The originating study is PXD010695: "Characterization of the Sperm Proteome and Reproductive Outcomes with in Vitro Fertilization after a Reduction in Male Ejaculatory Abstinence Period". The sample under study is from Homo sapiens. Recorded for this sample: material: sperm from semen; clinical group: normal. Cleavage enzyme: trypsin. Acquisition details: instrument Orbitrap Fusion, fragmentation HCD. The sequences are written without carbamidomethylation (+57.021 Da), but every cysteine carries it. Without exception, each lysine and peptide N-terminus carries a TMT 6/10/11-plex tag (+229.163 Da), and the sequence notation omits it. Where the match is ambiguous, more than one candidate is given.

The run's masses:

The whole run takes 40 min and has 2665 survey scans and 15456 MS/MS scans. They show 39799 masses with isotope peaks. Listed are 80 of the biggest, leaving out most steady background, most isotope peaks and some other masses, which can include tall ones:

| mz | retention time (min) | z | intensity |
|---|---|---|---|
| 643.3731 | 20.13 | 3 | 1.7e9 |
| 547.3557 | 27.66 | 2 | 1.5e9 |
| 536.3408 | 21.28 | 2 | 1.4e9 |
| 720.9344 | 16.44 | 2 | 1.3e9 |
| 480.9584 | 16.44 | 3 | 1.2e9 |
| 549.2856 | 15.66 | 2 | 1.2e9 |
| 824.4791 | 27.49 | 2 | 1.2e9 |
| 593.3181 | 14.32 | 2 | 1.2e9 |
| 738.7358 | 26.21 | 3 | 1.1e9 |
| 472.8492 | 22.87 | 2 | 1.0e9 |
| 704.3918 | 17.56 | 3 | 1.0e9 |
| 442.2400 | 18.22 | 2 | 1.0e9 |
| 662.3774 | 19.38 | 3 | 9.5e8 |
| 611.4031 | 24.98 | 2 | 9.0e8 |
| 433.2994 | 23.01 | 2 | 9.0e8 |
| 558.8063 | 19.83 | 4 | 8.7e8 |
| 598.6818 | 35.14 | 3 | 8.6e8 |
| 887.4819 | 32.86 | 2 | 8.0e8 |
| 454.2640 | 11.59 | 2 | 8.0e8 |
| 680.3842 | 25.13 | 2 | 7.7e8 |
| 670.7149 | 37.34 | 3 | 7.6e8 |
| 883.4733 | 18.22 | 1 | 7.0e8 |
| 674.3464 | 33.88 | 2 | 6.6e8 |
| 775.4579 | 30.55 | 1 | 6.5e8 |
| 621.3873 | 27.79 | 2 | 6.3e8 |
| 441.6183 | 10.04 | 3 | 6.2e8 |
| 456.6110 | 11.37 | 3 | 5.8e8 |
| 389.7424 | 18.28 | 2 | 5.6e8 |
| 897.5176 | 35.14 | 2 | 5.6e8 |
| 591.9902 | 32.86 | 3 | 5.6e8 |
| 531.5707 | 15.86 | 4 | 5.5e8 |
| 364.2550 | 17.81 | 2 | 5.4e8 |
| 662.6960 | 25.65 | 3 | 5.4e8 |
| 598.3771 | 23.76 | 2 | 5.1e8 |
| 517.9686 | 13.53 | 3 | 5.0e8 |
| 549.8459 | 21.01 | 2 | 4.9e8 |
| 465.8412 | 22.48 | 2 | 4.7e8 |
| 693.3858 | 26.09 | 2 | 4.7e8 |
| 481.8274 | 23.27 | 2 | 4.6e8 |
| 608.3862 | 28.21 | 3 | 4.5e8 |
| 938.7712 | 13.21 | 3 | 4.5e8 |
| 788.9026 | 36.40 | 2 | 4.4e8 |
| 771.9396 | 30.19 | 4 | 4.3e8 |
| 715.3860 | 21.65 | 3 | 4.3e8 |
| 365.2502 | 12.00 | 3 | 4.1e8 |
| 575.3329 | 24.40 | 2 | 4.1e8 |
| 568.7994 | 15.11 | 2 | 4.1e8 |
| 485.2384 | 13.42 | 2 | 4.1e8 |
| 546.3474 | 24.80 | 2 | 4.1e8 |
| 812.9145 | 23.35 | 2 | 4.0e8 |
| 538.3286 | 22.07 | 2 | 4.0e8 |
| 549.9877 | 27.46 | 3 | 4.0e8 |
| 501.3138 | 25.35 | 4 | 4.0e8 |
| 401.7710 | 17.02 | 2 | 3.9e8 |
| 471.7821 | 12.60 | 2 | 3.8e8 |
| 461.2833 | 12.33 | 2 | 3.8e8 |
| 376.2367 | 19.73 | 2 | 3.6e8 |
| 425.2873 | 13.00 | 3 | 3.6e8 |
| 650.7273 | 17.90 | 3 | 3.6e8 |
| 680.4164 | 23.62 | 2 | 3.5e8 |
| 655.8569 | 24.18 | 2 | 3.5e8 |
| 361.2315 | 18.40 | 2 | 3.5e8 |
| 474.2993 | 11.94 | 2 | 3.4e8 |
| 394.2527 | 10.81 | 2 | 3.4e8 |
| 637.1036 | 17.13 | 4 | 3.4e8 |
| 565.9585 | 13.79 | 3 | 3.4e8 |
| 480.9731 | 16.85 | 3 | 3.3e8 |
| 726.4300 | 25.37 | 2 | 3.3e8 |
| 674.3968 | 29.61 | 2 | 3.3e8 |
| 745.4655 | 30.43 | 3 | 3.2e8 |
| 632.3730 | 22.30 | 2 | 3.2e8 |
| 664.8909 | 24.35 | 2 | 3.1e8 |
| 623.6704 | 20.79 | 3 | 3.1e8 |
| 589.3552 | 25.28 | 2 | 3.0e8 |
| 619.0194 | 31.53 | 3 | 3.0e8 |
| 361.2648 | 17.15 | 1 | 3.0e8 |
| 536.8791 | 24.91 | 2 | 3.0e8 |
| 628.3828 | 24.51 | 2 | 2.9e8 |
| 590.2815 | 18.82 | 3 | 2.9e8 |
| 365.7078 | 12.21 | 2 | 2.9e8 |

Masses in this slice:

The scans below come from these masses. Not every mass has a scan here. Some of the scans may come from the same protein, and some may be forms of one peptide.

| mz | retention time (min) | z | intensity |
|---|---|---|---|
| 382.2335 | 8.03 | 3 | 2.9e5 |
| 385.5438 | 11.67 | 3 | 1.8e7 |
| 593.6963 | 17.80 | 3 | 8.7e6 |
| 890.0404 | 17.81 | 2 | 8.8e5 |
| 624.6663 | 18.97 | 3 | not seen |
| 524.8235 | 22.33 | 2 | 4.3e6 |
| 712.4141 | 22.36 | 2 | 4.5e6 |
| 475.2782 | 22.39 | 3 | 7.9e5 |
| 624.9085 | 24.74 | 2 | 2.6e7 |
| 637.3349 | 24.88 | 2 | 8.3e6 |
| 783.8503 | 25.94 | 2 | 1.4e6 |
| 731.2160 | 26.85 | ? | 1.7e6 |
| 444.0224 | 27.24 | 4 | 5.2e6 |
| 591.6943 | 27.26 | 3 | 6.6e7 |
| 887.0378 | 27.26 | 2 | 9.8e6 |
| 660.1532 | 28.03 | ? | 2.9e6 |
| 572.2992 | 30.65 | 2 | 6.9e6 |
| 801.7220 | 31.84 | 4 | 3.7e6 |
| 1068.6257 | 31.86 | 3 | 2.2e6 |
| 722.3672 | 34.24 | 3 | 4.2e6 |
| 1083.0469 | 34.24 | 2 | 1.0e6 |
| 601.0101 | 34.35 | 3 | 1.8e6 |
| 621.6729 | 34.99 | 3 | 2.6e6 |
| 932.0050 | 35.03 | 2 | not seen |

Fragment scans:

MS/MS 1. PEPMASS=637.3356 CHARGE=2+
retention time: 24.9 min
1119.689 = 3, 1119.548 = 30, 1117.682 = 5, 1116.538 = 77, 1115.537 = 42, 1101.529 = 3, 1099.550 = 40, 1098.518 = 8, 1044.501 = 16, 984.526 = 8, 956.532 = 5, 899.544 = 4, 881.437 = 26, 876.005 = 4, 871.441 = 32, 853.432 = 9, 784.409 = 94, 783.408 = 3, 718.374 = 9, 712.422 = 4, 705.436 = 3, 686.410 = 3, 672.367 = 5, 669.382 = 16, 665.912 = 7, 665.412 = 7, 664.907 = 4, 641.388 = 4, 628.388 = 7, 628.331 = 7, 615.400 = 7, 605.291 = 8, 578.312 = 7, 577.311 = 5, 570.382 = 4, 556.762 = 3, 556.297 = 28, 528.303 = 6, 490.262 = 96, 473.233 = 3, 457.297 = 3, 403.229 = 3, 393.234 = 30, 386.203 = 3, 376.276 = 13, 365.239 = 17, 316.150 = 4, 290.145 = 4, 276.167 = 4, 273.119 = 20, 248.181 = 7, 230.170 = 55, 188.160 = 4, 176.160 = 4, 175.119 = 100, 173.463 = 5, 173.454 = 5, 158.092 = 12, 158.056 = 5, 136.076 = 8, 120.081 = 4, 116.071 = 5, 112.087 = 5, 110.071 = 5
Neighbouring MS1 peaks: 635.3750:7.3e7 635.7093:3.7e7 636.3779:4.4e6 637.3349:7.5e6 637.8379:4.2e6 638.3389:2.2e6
Ions assigned:
175.119,y1
490.262,y4
784.409,b4
230.170,whole tag
1099.550,b7
871.441,b5
393.234,b1
556.297,b2
881.437,y7
273.119,y2-17
365.239,a1
669.382,b3
158.092,y1-17
853.432,b5-18
718.374,y6
984.526,b6
136.076,Imm-Y
605.291,y5
628.331,p-18(2+)
528.303,a2
112.087,Imm-R-17
956.532,a6
290.145,y2
316.150,int LDS
641.388,a3
386.203,y3-17
473.233,y4-17
403.229,y3
Candidate: YYLDSLDR
Reliability: 99%

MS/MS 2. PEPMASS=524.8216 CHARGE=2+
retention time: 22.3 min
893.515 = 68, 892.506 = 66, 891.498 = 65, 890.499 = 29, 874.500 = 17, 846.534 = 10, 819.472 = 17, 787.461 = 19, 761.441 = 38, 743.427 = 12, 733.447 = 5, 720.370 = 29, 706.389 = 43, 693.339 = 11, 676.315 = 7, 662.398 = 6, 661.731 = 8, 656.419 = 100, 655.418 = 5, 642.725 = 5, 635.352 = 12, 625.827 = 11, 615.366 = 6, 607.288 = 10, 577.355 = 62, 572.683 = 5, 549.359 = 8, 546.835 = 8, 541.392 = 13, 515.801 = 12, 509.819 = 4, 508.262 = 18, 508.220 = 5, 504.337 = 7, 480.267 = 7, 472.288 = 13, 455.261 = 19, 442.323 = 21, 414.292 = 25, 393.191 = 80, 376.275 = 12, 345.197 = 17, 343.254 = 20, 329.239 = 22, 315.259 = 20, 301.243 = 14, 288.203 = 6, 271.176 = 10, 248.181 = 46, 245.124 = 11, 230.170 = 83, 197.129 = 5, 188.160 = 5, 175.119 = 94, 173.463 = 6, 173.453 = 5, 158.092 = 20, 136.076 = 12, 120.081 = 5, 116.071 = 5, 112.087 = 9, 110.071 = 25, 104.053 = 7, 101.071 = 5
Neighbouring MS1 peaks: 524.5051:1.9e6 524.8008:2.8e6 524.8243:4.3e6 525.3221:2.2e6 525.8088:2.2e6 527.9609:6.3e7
Ions assigned:
175.119,y1
230.170,whole tag
577.355,b3
706.389,y6
761.441,b5
414.292,b2
158.092,y1-17
343.254,b1
315.259,a1
455.261,y4-17
472.288,y4
743.427,b5-18
136.076,Imm-Y
635.352,y5
271.176,y2-17
112.087,Imm-R-17
549.359,a3
288.203,y2
733.447,a5
Candidate: IAYPSLR
Reliability: 98%
Looks chimeric with: VLVDMSR (2+), giving y3 393.191, b2 442.323, y4 508.220, b3 541.392, y5 607.288, b4 656.419, y6 720.370, b5 787.461

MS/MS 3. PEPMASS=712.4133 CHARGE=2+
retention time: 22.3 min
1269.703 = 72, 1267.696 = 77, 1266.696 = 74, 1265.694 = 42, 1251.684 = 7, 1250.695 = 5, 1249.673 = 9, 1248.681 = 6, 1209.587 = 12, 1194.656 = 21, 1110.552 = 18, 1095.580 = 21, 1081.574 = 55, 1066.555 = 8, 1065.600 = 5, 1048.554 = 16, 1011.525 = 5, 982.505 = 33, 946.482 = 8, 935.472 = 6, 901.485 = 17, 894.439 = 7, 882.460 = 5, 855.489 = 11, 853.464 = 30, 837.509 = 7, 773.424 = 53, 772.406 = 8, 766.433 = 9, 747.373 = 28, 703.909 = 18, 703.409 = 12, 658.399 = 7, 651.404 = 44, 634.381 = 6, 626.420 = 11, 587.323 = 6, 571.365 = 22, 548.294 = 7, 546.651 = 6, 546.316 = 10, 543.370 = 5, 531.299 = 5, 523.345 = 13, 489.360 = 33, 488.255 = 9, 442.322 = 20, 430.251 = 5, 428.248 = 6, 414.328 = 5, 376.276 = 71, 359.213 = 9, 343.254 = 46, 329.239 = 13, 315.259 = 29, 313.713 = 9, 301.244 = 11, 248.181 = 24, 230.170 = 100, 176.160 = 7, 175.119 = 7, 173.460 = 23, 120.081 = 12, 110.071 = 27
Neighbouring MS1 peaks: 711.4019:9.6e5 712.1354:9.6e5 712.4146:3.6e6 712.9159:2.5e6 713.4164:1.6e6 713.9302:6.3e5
Ions assigned:
230.170,whole tag
376.276,y1
1081.574,y7
773.424,b5
343.254,b1
651.404,y3
982.505,y6
853.464,y5
315.259,a1
571.365,b3
442.322,b2
703.909,p-18(2+) iso1
901.485,b6
1048.554,b7
523.345,y2
120.081,Imm-F
703.409,p-18(2+)
766.433,y4
658.399,b4
634.381,y3-17
543.370,a3
414.328,a2
Candidate: IVESDQFK
Reliability: 99%
Looks chimeric with: EATTDFTVDSRPLTQVGGDHIK (4+), giving b2 430.251, y2 489.360, b3 531.299, y3 626.420, b5 747.373, y6 855.489, b6 894.439, b9 1209.587

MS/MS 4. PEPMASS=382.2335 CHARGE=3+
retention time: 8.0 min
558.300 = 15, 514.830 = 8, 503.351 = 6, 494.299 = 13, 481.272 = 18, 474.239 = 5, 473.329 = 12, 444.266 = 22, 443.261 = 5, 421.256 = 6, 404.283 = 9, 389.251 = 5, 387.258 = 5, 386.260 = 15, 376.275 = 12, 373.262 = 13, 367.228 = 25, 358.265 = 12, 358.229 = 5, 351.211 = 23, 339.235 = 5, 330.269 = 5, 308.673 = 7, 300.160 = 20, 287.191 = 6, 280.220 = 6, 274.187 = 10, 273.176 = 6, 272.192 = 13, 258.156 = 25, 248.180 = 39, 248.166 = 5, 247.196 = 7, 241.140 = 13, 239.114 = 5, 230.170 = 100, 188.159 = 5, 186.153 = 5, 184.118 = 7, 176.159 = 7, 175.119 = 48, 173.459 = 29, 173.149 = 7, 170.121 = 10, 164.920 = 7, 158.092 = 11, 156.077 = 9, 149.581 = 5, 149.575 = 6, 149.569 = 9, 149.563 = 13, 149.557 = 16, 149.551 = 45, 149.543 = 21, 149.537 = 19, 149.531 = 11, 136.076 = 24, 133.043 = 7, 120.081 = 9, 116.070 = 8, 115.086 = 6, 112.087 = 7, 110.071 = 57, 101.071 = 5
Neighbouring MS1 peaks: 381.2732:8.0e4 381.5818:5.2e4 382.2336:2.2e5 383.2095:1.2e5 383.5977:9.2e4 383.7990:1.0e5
Ions assigned: none made
Candidate: unassigned

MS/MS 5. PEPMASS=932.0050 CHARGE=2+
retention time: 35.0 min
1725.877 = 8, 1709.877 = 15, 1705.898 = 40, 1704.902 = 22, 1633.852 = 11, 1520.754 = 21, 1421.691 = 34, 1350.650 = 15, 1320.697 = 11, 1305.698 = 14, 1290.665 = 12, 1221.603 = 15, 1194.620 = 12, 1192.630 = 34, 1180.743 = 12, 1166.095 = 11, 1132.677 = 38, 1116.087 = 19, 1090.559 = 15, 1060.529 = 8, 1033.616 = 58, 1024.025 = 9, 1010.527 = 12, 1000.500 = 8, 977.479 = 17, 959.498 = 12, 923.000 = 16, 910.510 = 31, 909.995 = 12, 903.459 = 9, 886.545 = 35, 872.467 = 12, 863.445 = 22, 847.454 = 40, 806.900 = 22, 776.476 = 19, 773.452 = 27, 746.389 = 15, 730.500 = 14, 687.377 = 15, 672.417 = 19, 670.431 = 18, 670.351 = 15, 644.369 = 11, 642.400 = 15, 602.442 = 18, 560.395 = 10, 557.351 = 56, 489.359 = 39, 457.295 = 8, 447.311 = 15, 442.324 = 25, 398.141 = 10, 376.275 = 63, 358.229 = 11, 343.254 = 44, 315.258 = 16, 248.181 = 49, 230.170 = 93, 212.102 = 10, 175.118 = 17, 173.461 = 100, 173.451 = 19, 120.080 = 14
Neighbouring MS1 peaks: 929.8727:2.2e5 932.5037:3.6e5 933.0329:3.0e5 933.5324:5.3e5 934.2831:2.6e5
Ions assigned:
230.170,whole tag
343.254,b1
1421.691,y13
773.452,b5
442.324,b2
1520.754,y14
175.118,y1
977.479,y9
315.258,a1
923.000,p-18(2+)
1350.650,y12
1221.603,y11
1090.559,y10
642.400,b4
Candidate: LVAEMLCTATAIQGR
Reliability: 99%

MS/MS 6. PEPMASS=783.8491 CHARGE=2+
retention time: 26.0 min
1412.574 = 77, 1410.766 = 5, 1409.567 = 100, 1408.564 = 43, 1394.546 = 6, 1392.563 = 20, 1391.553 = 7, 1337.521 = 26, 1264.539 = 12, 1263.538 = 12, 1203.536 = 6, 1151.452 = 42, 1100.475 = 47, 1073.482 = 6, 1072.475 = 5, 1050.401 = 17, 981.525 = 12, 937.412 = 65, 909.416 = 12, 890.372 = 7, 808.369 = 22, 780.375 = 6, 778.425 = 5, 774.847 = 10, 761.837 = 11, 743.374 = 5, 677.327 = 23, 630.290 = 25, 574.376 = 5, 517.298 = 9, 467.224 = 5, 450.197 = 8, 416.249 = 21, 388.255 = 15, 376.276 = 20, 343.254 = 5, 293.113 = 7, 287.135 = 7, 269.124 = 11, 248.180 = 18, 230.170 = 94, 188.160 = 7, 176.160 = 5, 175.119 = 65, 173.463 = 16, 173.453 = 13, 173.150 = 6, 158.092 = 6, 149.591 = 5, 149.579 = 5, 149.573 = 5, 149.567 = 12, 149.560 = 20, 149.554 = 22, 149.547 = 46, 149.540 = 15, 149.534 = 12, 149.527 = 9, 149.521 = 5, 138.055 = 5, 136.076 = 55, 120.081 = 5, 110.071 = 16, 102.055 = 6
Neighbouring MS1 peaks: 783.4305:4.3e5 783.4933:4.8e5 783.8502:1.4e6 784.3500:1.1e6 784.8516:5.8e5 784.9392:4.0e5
Ions assigned:
230.170,whole tag
937.412,b5
175.119,y1
136.076,Imm-Y
1100.475,b6
1151.452,y8
630.290,y4
677.327,b3
808.369,b4
416.249,b1
1050.401,y7
388.255,a1
1264.539,b7 iso1
909.416,a5
1263.538,b7
774.847,p-18(2+)
517.298,b2
450.197,y3-17
287.135,y2-17
890.372,y6
780.375,a4
158.092,y1-17
1073.482,a6 iso1
102.055,Imm-E
467.224,y3
1072.475,a6
Candidate: WTCMEYYER
Reliability: 99%

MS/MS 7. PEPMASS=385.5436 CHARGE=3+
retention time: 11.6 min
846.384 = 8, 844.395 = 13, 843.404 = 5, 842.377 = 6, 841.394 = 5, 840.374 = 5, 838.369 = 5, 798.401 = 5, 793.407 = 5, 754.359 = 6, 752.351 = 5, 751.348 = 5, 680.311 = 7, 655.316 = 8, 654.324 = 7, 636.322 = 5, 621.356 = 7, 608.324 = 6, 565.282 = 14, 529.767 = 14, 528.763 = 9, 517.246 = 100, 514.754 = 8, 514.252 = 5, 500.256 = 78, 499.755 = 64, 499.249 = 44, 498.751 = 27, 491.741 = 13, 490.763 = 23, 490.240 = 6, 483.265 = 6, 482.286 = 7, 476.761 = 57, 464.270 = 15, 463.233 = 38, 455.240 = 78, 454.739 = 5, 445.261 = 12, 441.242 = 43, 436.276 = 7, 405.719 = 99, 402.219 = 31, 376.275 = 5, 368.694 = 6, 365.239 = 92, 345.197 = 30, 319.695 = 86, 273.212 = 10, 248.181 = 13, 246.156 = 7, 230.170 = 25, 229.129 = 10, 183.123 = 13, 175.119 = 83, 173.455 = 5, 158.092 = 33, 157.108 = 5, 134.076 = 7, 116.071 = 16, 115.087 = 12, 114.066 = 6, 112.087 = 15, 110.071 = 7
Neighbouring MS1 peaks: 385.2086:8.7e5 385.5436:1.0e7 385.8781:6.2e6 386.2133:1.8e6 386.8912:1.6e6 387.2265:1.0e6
Ions assigned: none made
Candidate: no peptide assigned

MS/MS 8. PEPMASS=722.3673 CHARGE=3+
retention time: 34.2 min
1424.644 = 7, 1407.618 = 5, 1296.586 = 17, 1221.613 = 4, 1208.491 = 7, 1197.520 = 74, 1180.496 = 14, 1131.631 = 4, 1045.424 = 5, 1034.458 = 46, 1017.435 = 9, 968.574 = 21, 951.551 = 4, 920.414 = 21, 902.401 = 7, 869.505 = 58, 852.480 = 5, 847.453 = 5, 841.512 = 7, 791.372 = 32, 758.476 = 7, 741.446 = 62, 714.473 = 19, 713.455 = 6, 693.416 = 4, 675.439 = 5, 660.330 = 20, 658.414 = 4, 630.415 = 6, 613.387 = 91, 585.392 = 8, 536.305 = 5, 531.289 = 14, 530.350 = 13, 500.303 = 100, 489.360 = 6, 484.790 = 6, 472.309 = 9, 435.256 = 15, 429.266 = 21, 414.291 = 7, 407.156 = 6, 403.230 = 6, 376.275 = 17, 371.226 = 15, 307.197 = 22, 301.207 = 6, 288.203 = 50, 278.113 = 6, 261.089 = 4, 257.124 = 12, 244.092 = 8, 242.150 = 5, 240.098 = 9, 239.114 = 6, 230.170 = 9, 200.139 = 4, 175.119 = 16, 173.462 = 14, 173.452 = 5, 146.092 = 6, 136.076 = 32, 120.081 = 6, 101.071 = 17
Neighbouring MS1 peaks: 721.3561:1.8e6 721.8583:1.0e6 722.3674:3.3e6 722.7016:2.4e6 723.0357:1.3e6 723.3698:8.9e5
Ions assigned:
500.303,b3
613.387,b4
1197.520,y9
741.446,b5
869.505,b6
288.203,y2
1034.458,y8
136.076,Imm-Y
791.372,y6
429.266,b2
920.414,y7
968.574,b7
660.330,y5
1296.586,y10
101.071,Imm-Q
175.119,y1
531.289,y4
1180.496,y9-17
257.124,int QQ
230.170,whole tag
1017.435,y8-17
472.309,a3
585.392,a4
244.092,int NE
841.512,a6
902.401,y7-18
1424.644,y11
278.113,int YN
301.207,b1
713.455,a5
403.230,y3
407.156,int YNE
242.150,int LQ
852.480,b6-17
1407.618,y11-17
1131.631,b8
951.551,b7-17
261.089,int EM
Candidate: AQALQQVYNEMEQDLR
Reliability: 99%

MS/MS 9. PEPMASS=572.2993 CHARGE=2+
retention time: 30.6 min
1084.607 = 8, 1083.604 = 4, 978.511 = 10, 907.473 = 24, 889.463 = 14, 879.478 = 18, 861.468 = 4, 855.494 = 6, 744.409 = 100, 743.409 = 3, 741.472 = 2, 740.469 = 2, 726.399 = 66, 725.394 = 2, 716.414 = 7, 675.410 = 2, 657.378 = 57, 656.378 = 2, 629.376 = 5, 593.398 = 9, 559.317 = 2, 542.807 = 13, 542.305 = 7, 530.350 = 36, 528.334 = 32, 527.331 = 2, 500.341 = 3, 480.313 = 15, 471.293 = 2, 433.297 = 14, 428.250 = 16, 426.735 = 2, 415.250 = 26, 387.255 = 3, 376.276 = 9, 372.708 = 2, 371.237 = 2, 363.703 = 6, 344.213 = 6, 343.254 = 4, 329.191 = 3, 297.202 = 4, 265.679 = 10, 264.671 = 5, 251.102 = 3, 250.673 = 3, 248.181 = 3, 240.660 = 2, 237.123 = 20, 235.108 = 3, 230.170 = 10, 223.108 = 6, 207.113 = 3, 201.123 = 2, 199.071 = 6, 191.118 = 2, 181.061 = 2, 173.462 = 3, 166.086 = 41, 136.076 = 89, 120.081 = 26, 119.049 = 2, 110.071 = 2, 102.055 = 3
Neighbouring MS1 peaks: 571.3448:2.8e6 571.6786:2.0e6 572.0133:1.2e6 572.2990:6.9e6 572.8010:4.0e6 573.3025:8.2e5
Ions assigned:
744.409,b5
136.076,Imm-Y
726.399,b5-18
657.378,b4
166.086,y1
528.334,b3
415.250,b2
120.081,Imm-F
907.473,b6
237.123,y2
879.478,a6
889.463,b6-18
230.170,whole tag
978.511,b7
716.414,a5
223.108,int SY-28
344.213,b1
235.108,int YA
251.102,int SY
207.113,int YA-28
387.255,a2
500.341,a3
102.055,Imm-E
Candidate: NALESYAF
Reliability: 99%

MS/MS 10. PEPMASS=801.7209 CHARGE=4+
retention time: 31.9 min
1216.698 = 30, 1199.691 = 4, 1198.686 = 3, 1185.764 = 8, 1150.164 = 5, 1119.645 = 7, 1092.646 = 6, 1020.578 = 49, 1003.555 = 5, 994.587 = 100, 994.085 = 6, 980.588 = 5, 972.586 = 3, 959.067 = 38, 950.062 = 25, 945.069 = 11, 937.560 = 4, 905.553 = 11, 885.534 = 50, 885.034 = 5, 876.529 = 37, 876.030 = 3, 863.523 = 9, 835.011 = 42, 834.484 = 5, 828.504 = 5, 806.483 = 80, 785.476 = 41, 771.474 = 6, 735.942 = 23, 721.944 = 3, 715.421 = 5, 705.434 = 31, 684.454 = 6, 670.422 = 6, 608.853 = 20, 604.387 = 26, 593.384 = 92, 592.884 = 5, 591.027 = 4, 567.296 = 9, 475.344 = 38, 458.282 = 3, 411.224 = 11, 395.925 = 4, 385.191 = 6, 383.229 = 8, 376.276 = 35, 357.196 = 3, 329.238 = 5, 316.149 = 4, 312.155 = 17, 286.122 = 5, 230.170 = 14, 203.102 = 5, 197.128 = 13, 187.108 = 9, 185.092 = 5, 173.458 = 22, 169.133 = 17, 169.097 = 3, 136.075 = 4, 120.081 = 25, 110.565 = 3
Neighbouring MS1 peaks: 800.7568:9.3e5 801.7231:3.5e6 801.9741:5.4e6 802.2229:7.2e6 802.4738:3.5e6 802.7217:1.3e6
Ions assigned:
994.587,b15(2+)
593.384,b7(2+)
806.483,y5
885.534,b13(2+)
1020.578,y7
835.011,b12(2+)
785.476,b11(2+)
475.344,y2
959.067,b14(2+)
876.529,b13-18(2+)
376.276,y1
705.434,y4
1216.698,y9
604.387,y3
950.062,b14-18(2+)
120.081,Imm-F
735.942,b10(2+)
608.853,y9(2+)
169.133,int PV-28
312.155,int PVN[+0.9840]
230.170,whole tag
197.128,int PV
411.224,int PVN[+0.9840]V
905.553,y6
1185.764,b7
1119.645,y8
385.191,int PGMV
1092.646,b17(2+)
670.422,b9(2+)
286.122,int PGM
828.504,b6
185.092,int TT-18
715.421,b5
1150.164,b18(2+)
1003.555,y7-17
329.238,b1
203.102,int TT
316.149,int N[+0.9840]VT
1199.691,b19(2+)
1198.686,y9-18
169.097,int AP
458.282,b2
Candidate: VETGVLKPGMVVTFAPVN[+0.9840]VTTEVK
Reliability: 99%

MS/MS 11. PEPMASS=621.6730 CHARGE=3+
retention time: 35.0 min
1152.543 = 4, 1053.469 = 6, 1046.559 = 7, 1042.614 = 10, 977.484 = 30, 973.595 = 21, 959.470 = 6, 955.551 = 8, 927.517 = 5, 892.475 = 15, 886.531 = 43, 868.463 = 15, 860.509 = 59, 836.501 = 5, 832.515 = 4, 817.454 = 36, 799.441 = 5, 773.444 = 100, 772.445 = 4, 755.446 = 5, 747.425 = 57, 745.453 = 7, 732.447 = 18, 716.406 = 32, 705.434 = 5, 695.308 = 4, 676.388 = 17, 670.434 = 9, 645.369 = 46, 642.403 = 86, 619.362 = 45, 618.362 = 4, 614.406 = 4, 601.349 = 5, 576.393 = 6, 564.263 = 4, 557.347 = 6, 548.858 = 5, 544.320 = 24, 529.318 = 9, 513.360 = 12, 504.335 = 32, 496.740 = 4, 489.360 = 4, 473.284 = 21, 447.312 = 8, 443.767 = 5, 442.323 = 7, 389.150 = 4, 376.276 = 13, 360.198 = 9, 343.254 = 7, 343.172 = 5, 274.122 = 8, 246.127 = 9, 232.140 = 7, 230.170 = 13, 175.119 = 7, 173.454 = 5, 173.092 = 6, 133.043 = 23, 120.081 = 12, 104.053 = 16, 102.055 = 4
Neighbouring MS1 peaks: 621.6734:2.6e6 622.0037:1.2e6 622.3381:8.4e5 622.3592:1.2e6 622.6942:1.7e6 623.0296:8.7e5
Same neutral mass as scan 5, in a different charge state and at about the same time. Recurring here: that scan's b1, b2, b4, b5, y1 and y9.
Ions assigned:
773.444,b5
642.403,b4
645.369,y6
886.531,b6
817.454,y8
716.406,y7
977.484,y9
544.320,y5
133.043,Imm-C(cam)
473.284,y4
104.053,Imm-M
230.170,whole tag
513.360,b3
246.127,int LC-28
360.198,y3
274.122,int LC
232.140,y2
442.323,b2
745.453,a5
1046.559,b7
343.254,b1
175.119,y1
959.470,y9-18
173.092,int TA
799.441,y8-18
343.172,y3-17
102.055,Imm-E
614.406,a4
Candidate: LVAEMLCTATAIQGR
Reliability: 99%

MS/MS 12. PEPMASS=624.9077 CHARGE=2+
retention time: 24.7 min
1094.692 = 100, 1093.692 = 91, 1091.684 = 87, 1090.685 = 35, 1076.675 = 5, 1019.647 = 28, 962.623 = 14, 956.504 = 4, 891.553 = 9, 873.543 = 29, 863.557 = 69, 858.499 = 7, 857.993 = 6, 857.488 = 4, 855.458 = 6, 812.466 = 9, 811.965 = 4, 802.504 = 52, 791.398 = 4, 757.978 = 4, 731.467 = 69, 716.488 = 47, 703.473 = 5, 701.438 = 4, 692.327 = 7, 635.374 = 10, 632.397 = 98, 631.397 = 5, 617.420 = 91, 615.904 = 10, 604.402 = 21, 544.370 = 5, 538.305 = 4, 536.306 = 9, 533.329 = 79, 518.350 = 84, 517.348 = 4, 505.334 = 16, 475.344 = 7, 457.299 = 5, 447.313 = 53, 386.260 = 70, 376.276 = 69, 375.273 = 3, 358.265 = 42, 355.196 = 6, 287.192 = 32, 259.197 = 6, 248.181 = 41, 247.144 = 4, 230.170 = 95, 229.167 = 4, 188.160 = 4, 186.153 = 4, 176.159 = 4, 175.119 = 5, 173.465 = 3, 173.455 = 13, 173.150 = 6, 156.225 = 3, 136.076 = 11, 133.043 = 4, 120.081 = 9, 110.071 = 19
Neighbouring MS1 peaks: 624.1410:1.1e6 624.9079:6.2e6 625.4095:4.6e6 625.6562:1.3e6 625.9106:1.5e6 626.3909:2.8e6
Ions assigned:
632.397,b4
230.170,whole tag
617.420,y4
518.350,y3
533.329,b3
386.260,b2
731.467,b5
863.557,y6
376.276,y1
447.313,y2
802.504,b6
716.488,y5
358.265,a2
287.192,b1
873.543,b7
604.402,a4
505.334,a3
962.623,y7
615.904,p-18(2+)
120.081,Imm-F
259.197,a1
703.473,a5
247.144,int VF
Candidate: GVFVVAAK
Reliability: 99%

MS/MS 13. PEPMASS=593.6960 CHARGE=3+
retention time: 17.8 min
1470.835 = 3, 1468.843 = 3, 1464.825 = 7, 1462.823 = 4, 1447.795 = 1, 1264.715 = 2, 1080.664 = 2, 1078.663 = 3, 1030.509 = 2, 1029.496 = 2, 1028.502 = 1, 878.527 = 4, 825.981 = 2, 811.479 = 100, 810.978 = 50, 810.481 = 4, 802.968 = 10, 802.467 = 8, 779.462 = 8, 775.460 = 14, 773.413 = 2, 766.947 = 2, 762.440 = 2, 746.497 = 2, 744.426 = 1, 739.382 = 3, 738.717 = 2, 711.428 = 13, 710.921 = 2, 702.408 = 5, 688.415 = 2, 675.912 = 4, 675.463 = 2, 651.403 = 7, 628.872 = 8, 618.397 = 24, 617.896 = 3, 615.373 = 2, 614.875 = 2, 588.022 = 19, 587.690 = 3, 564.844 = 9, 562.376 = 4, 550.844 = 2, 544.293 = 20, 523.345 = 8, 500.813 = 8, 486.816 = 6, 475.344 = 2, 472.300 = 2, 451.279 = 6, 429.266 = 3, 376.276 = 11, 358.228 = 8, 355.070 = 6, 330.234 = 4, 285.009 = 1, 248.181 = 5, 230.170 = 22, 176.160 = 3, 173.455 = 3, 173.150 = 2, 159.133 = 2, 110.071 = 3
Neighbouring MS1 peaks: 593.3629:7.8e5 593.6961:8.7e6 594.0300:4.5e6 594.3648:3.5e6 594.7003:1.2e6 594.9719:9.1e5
Ions assigned:
618.397,y6(2+)
230.170,whole tag
544.293,b3
588.022,p-17(3+)
711.428,y8(2+)
376.276,y1
564.844,b6(2+)
779.462,y4
628.872,b7(2+)
358.228,b1
500.813,b5(2+)
523.345,y2
651.403,y3
451.279,b4(2+)
702.408,b8(2+)
675.912,y7(2+)
878.527,y5
330.234,a1
587.690,p-18(3+)
429.266,b2
762.440,y4-17
Candidate: QADKVQQFK
Reliability: 99%

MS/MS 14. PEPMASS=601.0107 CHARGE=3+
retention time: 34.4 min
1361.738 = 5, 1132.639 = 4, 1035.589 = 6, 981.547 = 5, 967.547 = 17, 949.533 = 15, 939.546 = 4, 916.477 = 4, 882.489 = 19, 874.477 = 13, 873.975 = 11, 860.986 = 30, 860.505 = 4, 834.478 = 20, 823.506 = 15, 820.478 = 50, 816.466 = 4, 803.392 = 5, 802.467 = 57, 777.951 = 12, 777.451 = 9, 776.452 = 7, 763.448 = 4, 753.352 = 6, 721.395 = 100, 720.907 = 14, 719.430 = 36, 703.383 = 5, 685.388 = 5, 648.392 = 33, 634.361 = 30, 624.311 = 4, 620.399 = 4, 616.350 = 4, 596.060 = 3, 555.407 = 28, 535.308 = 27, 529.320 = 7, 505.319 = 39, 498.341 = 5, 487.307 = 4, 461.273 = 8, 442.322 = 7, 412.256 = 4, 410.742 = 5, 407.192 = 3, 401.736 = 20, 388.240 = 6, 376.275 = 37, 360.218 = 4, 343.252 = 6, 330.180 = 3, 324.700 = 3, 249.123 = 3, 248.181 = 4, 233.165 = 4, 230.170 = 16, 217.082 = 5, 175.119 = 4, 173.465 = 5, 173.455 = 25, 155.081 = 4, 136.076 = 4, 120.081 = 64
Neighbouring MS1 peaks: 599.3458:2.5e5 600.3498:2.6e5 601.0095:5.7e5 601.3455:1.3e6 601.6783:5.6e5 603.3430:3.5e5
Ions assigned:
721.395,y4
120.081,Imm-F
802.467,b6-18
820.478,b6
505.319,y2
376.275,y1
719.430,b5
648.392,b4
634.361,y3
535.308,b3
834.478,y5
967.547,b7
230.170,whole tag
949.533,b7-18
388.240,b2
703.383,y4-18
981.547,y6
217.082,int SE
487.307,y2-18
816.466,y5-18
620.399,a4
939.546,a7
616.350,y3-18
249.123,int TF
Candidate: SAFLATFLSEEK
Reliability: 99%

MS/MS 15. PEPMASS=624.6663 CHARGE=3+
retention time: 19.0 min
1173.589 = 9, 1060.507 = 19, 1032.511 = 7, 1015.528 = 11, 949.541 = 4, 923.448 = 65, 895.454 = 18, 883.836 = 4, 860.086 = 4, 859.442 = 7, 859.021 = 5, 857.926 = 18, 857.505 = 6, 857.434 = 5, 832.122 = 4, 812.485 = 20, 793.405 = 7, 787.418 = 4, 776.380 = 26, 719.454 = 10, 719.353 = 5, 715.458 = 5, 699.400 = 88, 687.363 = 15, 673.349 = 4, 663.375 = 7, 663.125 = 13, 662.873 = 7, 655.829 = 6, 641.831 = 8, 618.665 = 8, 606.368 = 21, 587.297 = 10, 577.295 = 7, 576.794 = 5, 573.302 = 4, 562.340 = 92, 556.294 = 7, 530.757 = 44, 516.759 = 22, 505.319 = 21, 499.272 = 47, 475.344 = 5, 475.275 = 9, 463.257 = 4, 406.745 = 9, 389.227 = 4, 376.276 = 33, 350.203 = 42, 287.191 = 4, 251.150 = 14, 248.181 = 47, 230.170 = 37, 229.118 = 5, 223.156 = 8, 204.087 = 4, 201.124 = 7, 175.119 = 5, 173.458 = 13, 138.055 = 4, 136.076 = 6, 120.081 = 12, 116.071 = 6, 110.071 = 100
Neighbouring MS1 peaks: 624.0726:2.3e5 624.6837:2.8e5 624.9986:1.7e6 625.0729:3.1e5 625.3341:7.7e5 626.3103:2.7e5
Ions assigned:
110.071,Imm-H
562.340,y3
699.400,y4
923.448,b7
499.272,b3
530.757,b8(2+)
350.203,y4(2+)
230.170,whole tag
376.276,y1
776.380,b6
505.319,y2
812.485,y5
1060.507,b8
895.454,a7
687.363,y10(2+)
251.150,int HL
120.081,Imm-F
587.297,b9(2+)
1173.589,b9
475.275,y6(2+)
406.745,y5(2+)
618.665,p-18(3+)
223.156,int HL-28
1032.511,a8
556.294,b4
793.405,y12(2+)
655.829,b10(2+)
136.076,Imm-Y
719.353,b5
949.541,y6
287.191,b1
Candidate: GPN[+0.9840]GYGFHLHGEK
Reliability: 99%

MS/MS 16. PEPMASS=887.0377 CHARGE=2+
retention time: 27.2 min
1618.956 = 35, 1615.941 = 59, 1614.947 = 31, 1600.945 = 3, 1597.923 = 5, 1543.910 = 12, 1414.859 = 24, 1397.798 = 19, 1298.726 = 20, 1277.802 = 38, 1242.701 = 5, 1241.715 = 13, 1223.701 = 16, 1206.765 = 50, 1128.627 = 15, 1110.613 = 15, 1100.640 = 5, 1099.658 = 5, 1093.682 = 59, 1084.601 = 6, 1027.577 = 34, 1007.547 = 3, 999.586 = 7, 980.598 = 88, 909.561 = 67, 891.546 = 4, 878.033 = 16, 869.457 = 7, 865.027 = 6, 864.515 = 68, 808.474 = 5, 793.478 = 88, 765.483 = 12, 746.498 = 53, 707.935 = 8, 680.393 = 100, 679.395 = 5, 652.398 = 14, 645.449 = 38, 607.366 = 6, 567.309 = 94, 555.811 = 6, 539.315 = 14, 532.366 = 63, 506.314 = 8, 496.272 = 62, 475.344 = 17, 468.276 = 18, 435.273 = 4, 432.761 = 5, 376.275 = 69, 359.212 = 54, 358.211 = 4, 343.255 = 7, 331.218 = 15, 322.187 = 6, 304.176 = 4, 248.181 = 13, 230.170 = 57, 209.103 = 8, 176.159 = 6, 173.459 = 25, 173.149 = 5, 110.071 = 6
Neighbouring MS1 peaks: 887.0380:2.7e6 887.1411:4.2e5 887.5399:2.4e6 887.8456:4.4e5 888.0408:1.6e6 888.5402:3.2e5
Ions assigned:
680.393,b4
567.309,b3
980.598,y7
793.478,b5
376.275,y1
864.515,b6
909.561,y6
532.366,y3
496.272,b2
1093.682,y8
230.170,whole tag
359.212,b1
746.498,y5
1206.765,y9
1277.802,y10
645.449,y4
1027.577,b7
1414.859,y11
1298.726,b10
1397.798,b11
468.276,a2
475.344,y2
1223.701,b9-18
878.033,p-18(2+)
1110.613,b8-18
331.218,a1
1128.627,b8
652.398,a4
539.315,a3
1241.715,b9
765.483,a5
209.103,int HA
707.935,y11(2+)
999.586,a7
322.187,int HAL
110.071,Imm-H
555.811,b8-18(2+)
432.761,b6(2+)
891.546,y6-18
435.273,int HALL
Candidate: EHALLAYTLGVK
Reliability: 99%

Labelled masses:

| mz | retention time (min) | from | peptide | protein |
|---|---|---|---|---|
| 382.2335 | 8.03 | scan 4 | no label | - |
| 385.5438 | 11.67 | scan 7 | no label | - |
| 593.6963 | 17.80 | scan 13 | QADKVQQFK | PHKB |
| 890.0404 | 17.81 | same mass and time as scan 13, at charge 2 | QADKVQQFK | PHKB |
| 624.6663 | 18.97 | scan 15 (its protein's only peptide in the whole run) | GPN[+0.9840]GYGFHLHGEK | NHERF1 (rests on one peptide) |
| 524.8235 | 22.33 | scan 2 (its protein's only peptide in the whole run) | IAYPSLR | MAGEA4 (rests on one peptide) |
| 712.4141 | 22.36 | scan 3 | IVESDQFK | HSFY1 |
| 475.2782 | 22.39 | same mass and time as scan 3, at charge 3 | IVESDQFK | HSFY1 |
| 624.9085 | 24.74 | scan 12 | GVFVVAAK | ACAA2 |
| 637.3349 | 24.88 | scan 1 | YYLDSLDR | GNAO1 |
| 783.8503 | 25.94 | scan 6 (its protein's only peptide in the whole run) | WTCMEYYER | TSC22D2 (rests on one peptide) |
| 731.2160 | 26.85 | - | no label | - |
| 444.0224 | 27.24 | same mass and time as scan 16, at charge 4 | EHALLAYTLGVK | EEF1A1 (or a close relative) |
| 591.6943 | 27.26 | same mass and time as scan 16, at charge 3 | EHALLAYTLGVK | EEF1A1 (or a close relative) |
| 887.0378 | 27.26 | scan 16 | EHALLAYTLGVK | EEF1A1 (or a close relative) |
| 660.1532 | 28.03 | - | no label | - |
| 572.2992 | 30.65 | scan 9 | NALESYAF | HSPA1A (or a close relative) |
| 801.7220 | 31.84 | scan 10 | VETGVLKPGMVVTFAPVN[+0.9840]VTTEVK | EEF1A1 (or a close relative) |
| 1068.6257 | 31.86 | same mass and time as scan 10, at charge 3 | VETGVLKPGMVVTFAPVN[+0.9840]VTTEVK | EEF1A1 (or a close relative) |
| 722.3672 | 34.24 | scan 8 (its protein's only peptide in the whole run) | AQALQQVYNEMEQDLR | ATP8B3 (or a close relative) (rests on one peptide) |
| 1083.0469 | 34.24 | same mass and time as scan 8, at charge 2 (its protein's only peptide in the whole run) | AQALQQVYNEMEQDLR | ATP8B3 (or a close relative) (rests on one peptide) |
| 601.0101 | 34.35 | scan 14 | SAFLATFLSEEK | HSFY1 |
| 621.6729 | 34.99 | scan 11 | LVAEMLCTATAIQGR | CFAP46 |
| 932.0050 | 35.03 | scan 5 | LVAEMLCTATAIQGR | CFAP46 |

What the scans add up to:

- Scans 3 and 14: 2 peptides of Heat shock transcription factor, Y-linked (HSFY1, Q96LI6). These scans cover residues 87-94 and 153-164 of its 401 residues.
- Scans 10 and 16: 2 peptides of Elongation factor 1-alpha 1 (EEF1A1, P68104). These scans cover residues 135-146 and 267-290 of its 462 residues. Each could also come from a close relative.